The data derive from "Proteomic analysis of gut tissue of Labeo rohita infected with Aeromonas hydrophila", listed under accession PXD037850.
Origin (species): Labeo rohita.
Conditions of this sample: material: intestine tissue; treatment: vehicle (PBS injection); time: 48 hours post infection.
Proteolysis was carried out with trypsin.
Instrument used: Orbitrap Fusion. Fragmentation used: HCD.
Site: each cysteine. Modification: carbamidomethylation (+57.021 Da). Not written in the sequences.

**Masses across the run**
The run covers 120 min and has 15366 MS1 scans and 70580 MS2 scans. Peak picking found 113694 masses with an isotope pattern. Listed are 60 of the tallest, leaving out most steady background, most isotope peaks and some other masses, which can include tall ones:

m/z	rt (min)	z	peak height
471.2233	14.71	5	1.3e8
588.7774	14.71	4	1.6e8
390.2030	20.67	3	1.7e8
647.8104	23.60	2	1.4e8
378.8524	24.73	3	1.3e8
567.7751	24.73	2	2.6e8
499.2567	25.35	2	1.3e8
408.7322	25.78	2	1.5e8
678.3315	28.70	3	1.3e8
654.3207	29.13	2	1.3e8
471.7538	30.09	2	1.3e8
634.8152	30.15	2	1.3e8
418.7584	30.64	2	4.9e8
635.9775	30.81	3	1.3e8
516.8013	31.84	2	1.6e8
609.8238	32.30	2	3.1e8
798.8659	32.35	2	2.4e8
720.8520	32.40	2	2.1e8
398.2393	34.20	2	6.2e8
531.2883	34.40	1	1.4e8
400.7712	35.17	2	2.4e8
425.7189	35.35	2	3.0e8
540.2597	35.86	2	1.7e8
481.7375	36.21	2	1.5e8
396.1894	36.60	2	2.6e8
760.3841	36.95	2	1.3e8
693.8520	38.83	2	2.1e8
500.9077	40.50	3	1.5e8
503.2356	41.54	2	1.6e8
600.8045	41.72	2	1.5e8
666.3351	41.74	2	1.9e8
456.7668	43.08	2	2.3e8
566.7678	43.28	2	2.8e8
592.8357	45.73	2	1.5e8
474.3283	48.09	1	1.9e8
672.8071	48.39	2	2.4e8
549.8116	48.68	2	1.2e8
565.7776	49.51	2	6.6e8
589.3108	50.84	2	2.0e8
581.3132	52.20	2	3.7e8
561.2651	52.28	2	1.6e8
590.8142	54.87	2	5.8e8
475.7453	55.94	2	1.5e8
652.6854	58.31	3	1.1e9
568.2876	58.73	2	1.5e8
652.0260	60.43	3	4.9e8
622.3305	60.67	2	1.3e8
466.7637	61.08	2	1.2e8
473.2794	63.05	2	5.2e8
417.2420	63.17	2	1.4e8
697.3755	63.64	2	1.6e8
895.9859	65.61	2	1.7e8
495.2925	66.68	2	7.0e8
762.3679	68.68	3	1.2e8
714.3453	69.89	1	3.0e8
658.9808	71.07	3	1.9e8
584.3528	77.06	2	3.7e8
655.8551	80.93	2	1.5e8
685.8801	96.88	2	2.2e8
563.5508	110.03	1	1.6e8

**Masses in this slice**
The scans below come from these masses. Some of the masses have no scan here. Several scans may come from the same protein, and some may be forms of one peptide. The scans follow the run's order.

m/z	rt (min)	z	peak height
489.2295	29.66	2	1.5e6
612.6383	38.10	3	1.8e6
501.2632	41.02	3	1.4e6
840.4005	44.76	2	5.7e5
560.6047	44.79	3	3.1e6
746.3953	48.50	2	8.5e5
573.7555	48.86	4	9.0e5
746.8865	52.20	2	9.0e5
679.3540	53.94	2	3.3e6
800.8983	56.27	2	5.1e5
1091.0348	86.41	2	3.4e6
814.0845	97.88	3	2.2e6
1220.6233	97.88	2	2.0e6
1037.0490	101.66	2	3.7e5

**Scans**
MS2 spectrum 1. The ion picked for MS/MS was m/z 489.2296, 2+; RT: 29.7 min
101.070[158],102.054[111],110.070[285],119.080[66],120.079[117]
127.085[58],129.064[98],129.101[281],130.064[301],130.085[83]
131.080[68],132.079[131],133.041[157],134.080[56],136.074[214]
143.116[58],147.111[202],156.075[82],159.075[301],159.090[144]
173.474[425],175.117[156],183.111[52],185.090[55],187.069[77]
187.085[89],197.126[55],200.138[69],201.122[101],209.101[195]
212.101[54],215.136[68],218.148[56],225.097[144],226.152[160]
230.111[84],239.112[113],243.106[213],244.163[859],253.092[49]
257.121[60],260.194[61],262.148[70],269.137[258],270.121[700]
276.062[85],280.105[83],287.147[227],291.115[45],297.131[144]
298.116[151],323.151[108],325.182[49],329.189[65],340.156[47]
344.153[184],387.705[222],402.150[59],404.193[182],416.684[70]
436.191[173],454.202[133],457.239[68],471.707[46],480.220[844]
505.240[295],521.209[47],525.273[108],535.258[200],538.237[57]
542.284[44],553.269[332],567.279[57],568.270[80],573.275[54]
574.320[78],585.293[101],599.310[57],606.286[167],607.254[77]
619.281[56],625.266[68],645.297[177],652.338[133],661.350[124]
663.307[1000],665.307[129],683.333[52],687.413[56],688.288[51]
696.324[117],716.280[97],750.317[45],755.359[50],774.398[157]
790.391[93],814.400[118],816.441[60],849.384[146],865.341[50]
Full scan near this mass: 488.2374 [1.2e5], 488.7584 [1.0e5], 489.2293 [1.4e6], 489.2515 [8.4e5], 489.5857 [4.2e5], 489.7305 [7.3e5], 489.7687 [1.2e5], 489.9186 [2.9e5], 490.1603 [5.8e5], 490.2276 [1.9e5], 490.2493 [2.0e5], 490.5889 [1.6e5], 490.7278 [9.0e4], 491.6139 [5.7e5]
Possible peptides: {"QWGTTCPK": "99%"}
Ions assigned: y1 at 147.111, y2 at 244.163, y3 at 404.193, y4 at 505.240, y5 at 606.286, y6 at 663.307, y7 at 849.384, y1-H2O at 129.101, y1-NH3 at 130.085, y2-H2O at 226.152, y6-H2O at 645.297, y6-H2O 2+ at 323.151, y7-NH3 2+ at 416.684, b2-H2O at 297.131, b2-NH3 at 298.116, b6-H2O at 716.280, a1 at 101.070, a2 at 287.147, prec-H2O 2+ at 480.220, imm(C(cam)) at 133.041, imm(W) at 159.090

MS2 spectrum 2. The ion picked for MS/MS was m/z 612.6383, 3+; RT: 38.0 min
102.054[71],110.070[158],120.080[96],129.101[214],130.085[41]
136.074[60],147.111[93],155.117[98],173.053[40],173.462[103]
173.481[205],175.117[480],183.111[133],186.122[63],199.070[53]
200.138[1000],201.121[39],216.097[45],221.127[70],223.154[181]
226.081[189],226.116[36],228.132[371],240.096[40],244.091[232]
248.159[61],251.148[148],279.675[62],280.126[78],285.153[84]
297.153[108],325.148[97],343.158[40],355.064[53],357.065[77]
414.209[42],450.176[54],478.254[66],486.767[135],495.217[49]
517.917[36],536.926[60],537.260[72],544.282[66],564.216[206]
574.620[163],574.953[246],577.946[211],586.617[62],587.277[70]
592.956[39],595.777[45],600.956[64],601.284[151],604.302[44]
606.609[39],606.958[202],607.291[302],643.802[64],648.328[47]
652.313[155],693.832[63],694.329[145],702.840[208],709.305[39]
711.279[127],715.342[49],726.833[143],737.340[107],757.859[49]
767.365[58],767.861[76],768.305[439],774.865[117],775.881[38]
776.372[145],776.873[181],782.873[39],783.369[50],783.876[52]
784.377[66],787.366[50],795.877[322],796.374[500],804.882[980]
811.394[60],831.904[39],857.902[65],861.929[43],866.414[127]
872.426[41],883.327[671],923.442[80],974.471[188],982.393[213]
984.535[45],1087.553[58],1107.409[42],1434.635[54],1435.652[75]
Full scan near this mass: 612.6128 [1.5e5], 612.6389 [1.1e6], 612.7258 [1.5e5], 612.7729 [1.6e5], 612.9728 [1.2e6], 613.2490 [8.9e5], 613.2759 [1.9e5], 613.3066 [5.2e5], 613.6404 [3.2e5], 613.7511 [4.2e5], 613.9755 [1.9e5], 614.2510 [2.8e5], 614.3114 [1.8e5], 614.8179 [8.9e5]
Possible peptides: {"NLGFTSEDREENIRR": "99%"}
Ions assigned: y1 at 175.117, y4 2+ at 279.675, y7 2+ at 486.767, y8 at 1087.553, y8 2+ at 544.282, y10 2+ at 652.313, y11 2+ at 702.840, y12 2+ at 776.372, y12 3+ at 517.917, y13 2+ at 804.882, y13 3+ at 536.926, y14 3+ at 574.620, b2 at 228.132, b3 at 285.153, y7-NH3 2+ at 478.254, y10-NH3 2+ at 643.802, y11-H2O 2+ at 693.832, y11-NH3 2+ at 694.329, y12-H2O 2+ at 767.365, y12-NH3 2+ at 767.861, y13-H2O 2+ at 795.877, y13-NH3 2+ at 796.374, b4-H2O at 414.209, a2 at 200.138, prec-NH3 3+ at 606.958, imm(E) at 102.054, imm(F) at 120.080, y13 3+ 13C at 537.260, y14 3+ 13C at 574.953, prec-NH3 3+ 13C at 607.291, y12 2+ 13C at 776.873

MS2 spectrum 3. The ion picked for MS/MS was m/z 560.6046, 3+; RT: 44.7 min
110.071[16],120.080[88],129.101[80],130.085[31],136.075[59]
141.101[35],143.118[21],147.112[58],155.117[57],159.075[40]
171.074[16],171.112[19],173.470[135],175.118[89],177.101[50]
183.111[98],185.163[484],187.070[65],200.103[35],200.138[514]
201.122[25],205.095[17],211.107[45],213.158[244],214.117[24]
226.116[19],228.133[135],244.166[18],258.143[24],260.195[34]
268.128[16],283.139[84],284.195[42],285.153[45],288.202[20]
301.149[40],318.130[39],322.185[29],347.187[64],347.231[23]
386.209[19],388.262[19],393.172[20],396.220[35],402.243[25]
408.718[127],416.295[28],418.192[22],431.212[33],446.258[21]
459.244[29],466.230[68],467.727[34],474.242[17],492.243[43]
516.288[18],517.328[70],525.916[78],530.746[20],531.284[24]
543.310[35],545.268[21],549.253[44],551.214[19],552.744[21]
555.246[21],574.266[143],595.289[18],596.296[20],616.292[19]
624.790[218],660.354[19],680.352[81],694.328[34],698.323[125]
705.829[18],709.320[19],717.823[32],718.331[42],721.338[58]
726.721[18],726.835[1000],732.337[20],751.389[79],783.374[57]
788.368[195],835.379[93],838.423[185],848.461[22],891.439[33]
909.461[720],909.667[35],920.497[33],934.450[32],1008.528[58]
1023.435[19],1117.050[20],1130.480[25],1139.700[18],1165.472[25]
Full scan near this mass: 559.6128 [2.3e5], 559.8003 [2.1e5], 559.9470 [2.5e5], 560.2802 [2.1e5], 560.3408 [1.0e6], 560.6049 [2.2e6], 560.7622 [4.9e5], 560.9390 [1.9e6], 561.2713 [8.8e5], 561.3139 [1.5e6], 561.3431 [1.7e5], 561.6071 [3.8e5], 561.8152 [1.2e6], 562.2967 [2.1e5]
Against scan 2, this peptide measures about 156.10 Da lighter. Recurring here: that scan's b2, b3 and y1. Shifted by that mass, divided by the ion's charge: scan 2's y7 2+ to 408.718 (y6 2+ here), y8 2+ to 466.230 (y7 2+ here), y10 2+ to 574.266 (y9 2+ here), y11 2+ to 624.790 (y10 2+ here), y12 2+ to 698.323 (y11 2+ here).
Possible peptides: {"NLGFTSEDREENIR": "99%"}
Ions assigned: y1 at 175.118, y2 at 288.202, y3 at 402.243, y4 at 531.284, y6 2+ at 408.718, y7 2+ at 466.230, y8 2+ at 530.746, y9 2+ at 574.266, y10 2+ at 624.790, y11 2+ at 698.323, y12 2+ at 726.835, y13 2+ at 783.374, b2 at 228.133, b3 at 285.153, y12-H2O 2+ at 717.823, b2-NH3 at 211.107, b3-NH3 at 268.128, a2 at 200.138, int. TSE at 318.130, int. GFTS at 393.172, imm(F) at 120.080

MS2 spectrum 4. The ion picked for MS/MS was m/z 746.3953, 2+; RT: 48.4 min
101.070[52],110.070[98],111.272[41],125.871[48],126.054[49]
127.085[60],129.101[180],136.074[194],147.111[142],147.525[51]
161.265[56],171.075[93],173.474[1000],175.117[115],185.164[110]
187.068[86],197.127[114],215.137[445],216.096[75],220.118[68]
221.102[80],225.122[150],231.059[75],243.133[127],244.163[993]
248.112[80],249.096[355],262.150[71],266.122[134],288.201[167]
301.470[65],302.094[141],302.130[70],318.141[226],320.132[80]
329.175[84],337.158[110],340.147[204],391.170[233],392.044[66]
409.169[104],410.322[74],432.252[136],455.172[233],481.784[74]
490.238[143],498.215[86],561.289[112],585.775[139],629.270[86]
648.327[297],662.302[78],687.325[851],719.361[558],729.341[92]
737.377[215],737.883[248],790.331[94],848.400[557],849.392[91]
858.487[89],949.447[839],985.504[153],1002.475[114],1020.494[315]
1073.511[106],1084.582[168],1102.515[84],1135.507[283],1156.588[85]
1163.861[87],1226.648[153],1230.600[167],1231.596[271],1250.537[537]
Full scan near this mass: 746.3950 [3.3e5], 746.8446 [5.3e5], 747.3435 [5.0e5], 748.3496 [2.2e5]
Possible peptides: {"QHAAVLEDGVLDPK": "99%"}
Ions assigned: y1 at 147.111, y2 at 244.163, y9 at 985.504, y10 at 1084.582, y12 at 1226.648, b2 at 266.122, b3 at 337.158, b10 at 1020.494, y1-H2O at 129.101, b2-H2O at 248.112, b2-NH3 at 249.096, b3-NH3 at 320.132, b4-NH3 at 391.170, b5-NH3 at 490.238, b10-H2O at 1002.475, b12-H2O at 1230.600, b12-NH3 at 1231.596, a1 at 101.070, prec-H2O 2+ at 737.377, prec-NH3 2+ at 737.883, int. EDG at 302.094, imm(H) at 110.070

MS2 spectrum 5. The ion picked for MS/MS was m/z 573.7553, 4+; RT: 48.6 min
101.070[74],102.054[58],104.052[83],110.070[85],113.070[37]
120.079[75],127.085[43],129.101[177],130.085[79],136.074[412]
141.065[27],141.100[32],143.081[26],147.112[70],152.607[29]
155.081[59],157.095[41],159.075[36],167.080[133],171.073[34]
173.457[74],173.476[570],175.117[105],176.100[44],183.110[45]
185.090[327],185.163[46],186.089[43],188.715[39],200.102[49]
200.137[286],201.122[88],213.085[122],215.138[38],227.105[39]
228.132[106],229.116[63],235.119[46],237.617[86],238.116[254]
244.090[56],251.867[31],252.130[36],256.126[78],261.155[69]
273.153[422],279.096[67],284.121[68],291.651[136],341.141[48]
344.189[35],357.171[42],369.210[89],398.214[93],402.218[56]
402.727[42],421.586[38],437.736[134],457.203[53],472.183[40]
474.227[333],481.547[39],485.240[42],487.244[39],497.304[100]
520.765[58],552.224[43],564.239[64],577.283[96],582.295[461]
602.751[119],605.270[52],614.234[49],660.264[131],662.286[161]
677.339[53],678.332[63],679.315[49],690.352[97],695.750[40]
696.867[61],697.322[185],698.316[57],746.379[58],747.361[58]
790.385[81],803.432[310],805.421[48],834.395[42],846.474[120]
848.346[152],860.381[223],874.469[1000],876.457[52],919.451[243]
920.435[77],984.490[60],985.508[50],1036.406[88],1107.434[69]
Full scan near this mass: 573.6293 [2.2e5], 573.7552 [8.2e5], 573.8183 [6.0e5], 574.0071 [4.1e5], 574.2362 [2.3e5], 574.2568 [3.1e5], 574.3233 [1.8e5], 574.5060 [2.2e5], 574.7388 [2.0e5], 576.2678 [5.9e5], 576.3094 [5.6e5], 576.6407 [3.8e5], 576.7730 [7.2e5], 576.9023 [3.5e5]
Possible peptides: {"DPAGMPHPESGQDLYDPSHGGK": "99%"}
Ions assigned: y1 at 147.112, y3 at 261.155, y4 at 398.214, y5 at 485.240, y6 at 582.295, y6 2+ at 291.651, y7 at 697.322, y8 at 860.381, y9 2+ at 487.244, b2 at 213.085, b3 at 284.121, b4 at 341.141, b5 at 472.183, b12 2+ at 602.751, b13 2+ at 660.264, y1-H2O at 129.101, y1-NH3 at 130.085, y7-H2O at 679.315, b20-NH3 2+ at 1036.406, a2 at 185.090, a3 at 256.126, int. QDL at 357.171, int. PESGQD at 614.234, imm(Q) at 101.070, imm(E) at 102.054, imm(M) at 104.052, imm(H) at 110.070, imm(Y) at 136.074

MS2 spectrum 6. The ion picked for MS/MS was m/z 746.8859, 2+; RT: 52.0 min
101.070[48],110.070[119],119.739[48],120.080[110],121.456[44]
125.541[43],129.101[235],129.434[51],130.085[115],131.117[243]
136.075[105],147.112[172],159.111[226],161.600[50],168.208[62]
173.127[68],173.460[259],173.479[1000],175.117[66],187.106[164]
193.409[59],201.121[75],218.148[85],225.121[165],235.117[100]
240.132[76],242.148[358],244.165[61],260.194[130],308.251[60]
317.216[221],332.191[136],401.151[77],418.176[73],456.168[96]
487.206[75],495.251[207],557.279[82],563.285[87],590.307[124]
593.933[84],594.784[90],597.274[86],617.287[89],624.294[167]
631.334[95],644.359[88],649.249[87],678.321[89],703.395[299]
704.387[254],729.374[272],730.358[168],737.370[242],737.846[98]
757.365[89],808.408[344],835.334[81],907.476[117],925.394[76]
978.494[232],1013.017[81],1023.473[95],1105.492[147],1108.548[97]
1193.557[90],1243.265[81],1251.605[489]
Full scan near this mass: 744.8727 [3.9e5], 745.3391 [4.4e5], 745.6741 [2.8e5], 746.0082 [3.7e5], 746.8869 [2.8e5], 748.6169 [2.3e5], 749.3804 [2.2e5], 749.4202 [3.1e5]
Possible peptides: {"LQGSEAVALEYQGK": "99%"}
Ions assigned: y1 at 147.112, y3 at 332.191, y4 at 495.251, y5 at 624.294, y6 at 737.370, y7 at 808.408, y8 at 907.476, y12 at 1251.605, b2 at 242.148, y1-H2O at 129.101, y1-NH3 at 130.085, y2-NH3 at 187.106, b2-NH3 at 225.121, imm(Q) at 101.070, imm(Y) at 136.075

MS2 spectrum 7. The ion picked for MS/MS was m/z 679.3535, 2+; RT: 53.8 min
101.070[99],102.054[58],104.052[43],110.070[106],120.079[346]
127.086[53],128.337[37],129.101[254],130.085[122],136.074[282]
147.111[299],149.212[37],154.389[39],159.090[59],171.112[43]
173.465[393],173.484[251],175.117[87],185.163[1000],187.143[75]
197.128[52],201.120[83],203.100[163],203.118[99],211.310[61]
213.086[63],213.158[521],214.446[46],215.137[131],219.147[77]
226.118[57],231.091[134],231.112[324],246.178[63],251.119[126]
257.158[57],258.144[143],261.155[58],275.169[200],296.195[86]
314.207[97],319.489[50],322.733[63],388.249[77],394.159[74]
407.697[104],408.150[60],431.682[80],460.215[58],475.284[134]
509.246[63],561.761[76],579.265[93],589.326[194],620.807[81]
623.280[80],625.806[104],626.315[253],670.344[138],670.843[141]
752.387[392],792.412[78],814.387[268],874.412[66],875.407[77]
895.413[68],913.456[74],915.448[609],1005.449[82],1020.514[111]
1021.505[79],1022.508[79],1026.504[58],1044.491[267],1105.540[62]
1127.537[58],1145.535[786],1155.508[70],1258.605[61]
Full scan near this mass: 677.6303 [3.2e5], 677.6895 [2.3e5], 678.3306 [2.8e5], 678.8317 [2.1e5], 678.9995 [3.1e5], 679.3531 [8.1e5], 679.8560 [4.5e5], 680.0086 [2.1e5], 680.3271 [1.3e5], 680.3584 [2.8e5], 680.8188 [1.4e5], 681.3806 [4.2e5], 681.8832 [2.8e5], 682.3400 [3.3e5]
Possible peptides: {"VLTEYYNSIQK": "99%"}
Ions assigned: y1 at 147.111, y2 at 275.169, y3 at 388.249, y4 at 475.284, y5 at 589.326, y6 at 752.387, y7 at 915.448, y8 at 1044.491, y9 at 1145.535, b2 at 213.158, b3 at 314.207, y1-H2O at 129.101, y1-NH3 at 130.085, y2-H2O at 257.158, y2-NH3 at 258.144, y9-H2O at 1127.537, y10-H2O 2+ at 620.807, b3-H2O at 296.195, a2 at 185.163, prec-H2O 2+ at 670.344, int. LT-CO at 187.143, int. LT-H2O at 197.128, int. SI at 201.120, int. LT at 215.137, int. TEY at 394.159, imm(Q) at 101.070, imm(E) at 102.054, imm(Y) at 136.074, prec-H2O 2+ 13C at 670.843

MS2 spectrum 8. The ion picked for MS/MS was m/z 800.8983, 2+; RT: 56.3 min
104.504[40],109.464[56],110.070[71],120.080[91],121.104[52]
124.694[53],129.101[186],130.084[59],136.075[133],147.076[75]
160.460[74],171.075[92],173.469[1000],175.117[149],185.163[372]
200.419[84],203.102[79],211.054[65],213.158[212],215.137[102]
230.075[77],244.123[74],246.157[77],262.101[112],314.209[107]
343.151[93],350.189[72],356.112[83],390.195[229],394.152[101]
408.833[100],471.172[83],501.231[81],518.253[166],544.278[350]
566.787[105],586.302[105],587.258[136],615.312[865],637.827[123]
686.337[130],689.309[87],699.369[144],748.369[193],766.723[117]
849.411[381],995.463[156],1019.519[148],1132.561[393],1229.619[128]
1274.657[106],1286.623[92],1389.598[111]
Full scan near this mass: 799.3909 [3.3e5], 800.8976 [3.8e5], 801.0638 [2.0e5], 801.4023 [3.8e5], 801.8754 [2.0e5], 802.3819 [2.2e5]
Against scan 7, the neutral mass is about 243.09 Da heavier. Shared peaks include that scan's b2 and b3. Moved by the same mass: scan 7's y1 to 390.195 (y3 here), y2 to 518.253 (y4 here), y6 to 995.463 (y8 here).
Possible peptides: {"VLTEYYNSIQKDQ": "90%"}
Ions assigned: y1 at 147.076, y2 at 262.101, y3 at 390.195, y4 at 518.253, y8 at 995.463, b2 at 213.158, b3 at 314.209, y4-NH3 at 501.231, a2 at 185.163, imm(Y) at 136.075

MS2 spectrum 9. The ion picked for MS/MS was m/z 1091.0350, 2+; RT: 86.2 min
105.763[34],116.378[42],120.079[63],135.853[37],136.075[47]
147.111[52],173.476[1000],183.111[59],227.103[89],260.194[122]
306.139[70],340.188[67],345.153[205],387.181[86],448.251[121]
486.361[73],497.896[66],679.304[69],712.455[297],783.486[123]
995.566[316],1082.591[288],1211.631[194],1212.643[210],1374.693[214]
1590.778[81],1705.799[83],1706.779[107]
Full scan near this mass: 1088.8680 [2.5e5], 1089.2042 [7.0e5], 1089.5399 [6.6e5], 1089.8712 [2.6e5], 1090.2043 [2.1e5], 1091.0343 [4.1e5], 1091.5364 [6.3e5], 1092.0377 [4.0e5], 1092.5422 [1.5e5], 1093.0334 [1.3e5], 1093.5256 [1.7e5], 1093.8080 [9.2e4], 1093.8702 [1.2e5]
Possible peptides: {"GFTGIDSEYESPDAPELILK": "99%"}
Ions assigned: y1 at 147.111, y2 at 260.194, y4 at 486.361, y6 at 712.455, y7 at 783.486, y9 at 995.566, y10 at 1082.591, y11 at 1211.631, y12 at 1374.693, y14 at 1590.778, y15 at 1705.799, b3 at 306.139, b4-H2O at 345.153, int. TGID at 387.181, imm(F) at 120.079, imm(Y) at 136.075, y11 13C at 1212.643

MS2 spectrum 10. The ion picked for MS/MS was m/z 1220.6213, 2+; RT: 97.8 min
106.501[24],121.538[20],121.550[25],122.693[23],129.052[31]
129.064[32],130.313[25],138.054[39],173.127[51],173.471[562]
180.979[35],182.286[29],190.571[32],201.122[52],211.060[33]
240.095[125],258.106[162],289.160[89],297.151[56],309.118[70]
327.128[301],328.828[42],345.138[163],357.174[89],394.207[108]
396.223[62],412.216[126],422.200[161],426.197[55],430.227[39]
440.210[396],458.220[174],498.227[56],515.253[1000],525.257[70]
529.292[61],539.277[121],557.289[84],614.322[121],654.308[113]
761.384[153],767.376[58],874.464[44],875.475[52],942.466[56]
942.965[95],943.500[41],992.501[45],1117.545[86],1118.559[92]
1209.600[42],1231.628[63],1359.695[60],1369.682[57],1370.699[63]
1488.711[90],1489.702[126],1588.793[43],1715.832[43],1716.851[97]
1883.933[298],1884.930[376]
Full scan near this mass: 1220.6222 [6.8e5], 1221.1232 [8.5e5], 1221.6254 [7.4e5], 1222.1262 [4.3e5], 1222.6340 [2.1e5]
Possible peptides: {"EQSIVPAGAVEEINELFVPENR": "99%"}
Ions assigned: y2 at 289.160, y4 at 515.253, y5 at 614.322, y6 at 761.384, y7 at 874.464, y9 at 1117.545, y11 at 1359.695, y12 at 1488.711, y15 at 1715.832, y17 at 1883.933, y17 2+ at 942.466, b2 at 258.106, b3 at 345.138, b4 at 458.220, b5 at 557.289, y4-NH3 at 498.227, b2-H2O at 240.095, b3-H2O at 327.128, b4-H2O at 440.210, b5-H2O at 539.277, a4 at 430.227, a5 at 529.292, int. AG at 129.064, int. SI-CO at 173.127, int. SI at 201.122, int. PAGA at 297.151, int. EIN at 357.174, int. PAGAV at 396.223, y17 2+ 13C at 942.965, y17 13C at 1884.930

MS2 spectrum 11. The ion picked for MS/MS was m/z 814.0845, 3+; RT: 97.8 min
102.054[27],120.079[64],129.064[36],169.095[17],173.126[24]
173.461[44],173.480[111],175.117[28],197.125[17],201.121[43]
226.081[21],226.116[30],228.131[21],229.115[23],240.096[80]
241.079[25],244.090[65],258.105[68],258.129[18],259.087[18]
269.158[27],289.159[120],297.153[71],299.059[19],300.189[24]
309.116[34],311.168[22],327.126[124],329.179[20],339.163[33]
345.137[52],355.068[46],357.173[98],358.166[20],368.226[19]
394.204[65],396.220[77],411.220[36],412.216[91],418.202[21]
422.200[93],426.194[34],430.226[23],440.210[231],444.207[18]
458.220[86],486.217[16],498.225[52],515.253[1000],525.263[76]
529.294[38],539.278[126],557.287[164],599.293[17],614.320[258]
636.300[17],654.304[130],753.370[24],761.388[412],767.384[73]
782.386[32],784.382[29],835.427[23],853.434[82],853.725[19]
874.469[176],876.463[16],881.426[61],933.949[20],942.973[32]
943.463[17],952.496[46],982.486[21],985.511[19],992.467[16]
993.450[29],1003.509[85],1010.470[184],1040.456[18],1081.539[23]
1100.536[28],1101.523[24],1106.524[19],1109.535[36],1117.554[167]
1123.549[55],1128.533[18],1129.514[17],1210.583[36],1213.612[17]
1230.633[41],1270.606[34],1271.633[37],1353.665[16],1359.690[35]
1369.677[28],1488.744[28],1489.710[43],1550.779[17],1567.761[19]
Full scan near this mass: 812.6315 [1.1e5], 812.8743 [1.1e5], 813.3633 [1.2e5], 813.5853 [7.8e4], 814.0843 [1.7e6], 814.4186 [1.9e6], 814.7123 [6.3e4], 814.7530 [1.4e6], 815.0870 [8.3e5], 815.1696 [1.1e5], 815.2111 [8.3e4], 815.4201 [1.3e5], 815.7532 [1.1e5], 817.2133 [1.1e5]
Same neutral mass as scan 10, in a different charge state and at about the same time. Recurring here: that scan's b4, b5, y2, y4, y5, y6, y7 and y9.
Possible peptides: {"EQSIVPAGAVEEINELFVPENR": "99%"}
Ions assigned: y1 at 175.117, y2 at 289.159, y3 at 418.202, y4 at 515.253, y4 2+ at 258.129, y5 at 614.320, y6 at 761.388, y7 at 874.469, y8 at 1003.509, y9 at 1117.554, y10 at 1230.633, b2 at 258.105, b3 at 345.137, b4 at 458.220, b5 at 557.287, b9 at 853.434, b10 at 952.496, b11 at 1081.539, b12 at 1210.583, y4-NH3 at 498.225, y10-NH3 at 1213.612, y17-NH3 2+ at 933.949, b2-H2O at 240.096, b2-NH3 at 241.079, b3-H2O at 327.126, b4-H2O at 440.210, b5-H2O at 539.278, b9-H2O at 835.427, a1 at 102.054, a4 at 430.226, a5 at 529.294, int. AG at 129.064, int. PA at 169.095, int. SI-CO at 173.126, int. VP at 197.125, int. SI at 201.121, int. NE-H2O at 226.081, int. PAG at 226.116, int. IN at 228.131, int. VE at 229.115, int. NE at 244.090, int. PAGA at 297.153, int. SIV at 300.189, int. QSI-H2O at 311.168, int. QSI at 329.179, int. EIN-H2O at 339.163, int. EIN at 357.173, int. PAGAV at 396.220, int. EEIN at 486.217, int. PAGAVE at 525.263, imm(F) at 120.079

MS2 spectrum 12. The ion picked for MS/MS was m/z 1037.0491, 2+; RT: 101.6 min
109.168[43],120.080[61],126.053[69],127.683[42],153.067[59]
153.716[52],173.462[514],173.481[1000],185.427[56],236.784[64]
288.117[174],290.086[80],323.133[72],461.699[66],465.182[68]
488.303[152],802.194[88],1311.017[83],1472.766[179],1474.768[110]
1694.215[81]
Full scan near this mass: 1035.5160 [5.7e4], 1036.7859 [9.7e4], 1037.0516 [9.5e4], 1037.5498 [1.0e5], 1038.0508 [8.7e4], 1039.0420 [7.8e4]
Possible peptides: {"TGELTVNECIQQLVDLLK": "60%", "another sequence or form": "40%"}
Ions assigned: y4 at 488.303, y12 at 1472.766, b3 at 288.117

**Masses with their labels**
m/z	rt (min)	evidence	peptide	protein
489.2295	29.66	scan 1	QWGTTCPK	Bifunctional 3-phosphoadenosine 5-phosphosulfate synthase 2-like protein (A0A498NFB2)
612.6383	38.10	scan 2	NLGFTSEDREENIRR	Bifunctional 3-phosphoadenosine 5-phosphosulfate synthase 2-like protein (A0A498NFB2)
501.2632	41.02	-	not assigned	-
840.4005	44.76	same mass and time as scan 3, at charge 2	NLGFTSEDREENIR	Bifunctional 3-phosphoadenosine 5-phosphosulfate synthase 2-like protein (A0A498NFB2)
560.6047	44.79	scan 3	NLGFTSEDREENIR	Bifunctional 3-phosphoadenosine 5-phosphosulfate synthase 2-like protein (A0A498NFB2)
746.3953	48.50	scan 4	QHAAVLEDGVLDPK	Bifunctional 3-phosphoadenosine 5-phosphosulfate synthase 2-like protein (A0A498NFB2)
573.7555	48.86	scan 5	DPAGMPHPESGQDLYDPSHGGK	Bifunctional 3-phosphoadenosine 5-phosphosulfate synthase 2-like protein (A0A498NFB2)
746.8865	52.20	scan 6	LQGSEAVALEYQGK	Bifunctional 3-phosphoadenosine 5-phosphosulfate synthase 2-like protein (A0A498NFB2)
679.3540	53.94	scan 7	VLTEYYNSIQK	Bifunctional 3-phosphoadenosine 5-phosphosulfate synthase 2-like protein (A0A498NFB2)
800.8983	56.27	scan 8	VLTEYYNSIQKDQ	Bifunctional 3-phosphoadenosine 5-phosphosulfate synthase 2-like protein (A0A498NFB2)
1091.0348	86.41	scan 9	GFTGIDSEYESPDAPELILK	Bifunctional 3-phosphoadenosine 5-phosphosulfate synthase 2-like protein (A0A498NFB2)
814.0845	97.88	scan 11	EQSIVPAGAVEEINELFVPENR	Bifunctional 3-phosphoadenosine 5-phosphosulfate synthase 2-like protein (A0A498NFB2)
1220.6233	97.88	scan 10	EQSIVPAGAVEEINELFVPENR	Bifunctional 3-phosphoadenosine 5-phosphosulfate synthase 2-like protein (A0A498NFB2)
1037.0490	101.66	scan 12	TGELTVNECIQQLVDLLK (uncertain)	Bifunctional 3-phosphoadenosine 5-phosphosulfate synthase 2-like protein (A0A498NFB2), if the peptide is right

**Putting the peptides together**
- Scans 1, 2, 3, 4, 5, 6, 7, 8, 9, 10 and 11: 10 peptides of Bifunctional 3-phosphoadenosine 5-phosphosulfate synthase 2-like protein (ROHU_018157, A0A498NFB2). These scans cover residues 87-101, 173-192, 211-232, 309-322, 344-351, 460-473, 512-533 and 602-614 of its 614 residues. Scan 12 may belong here too.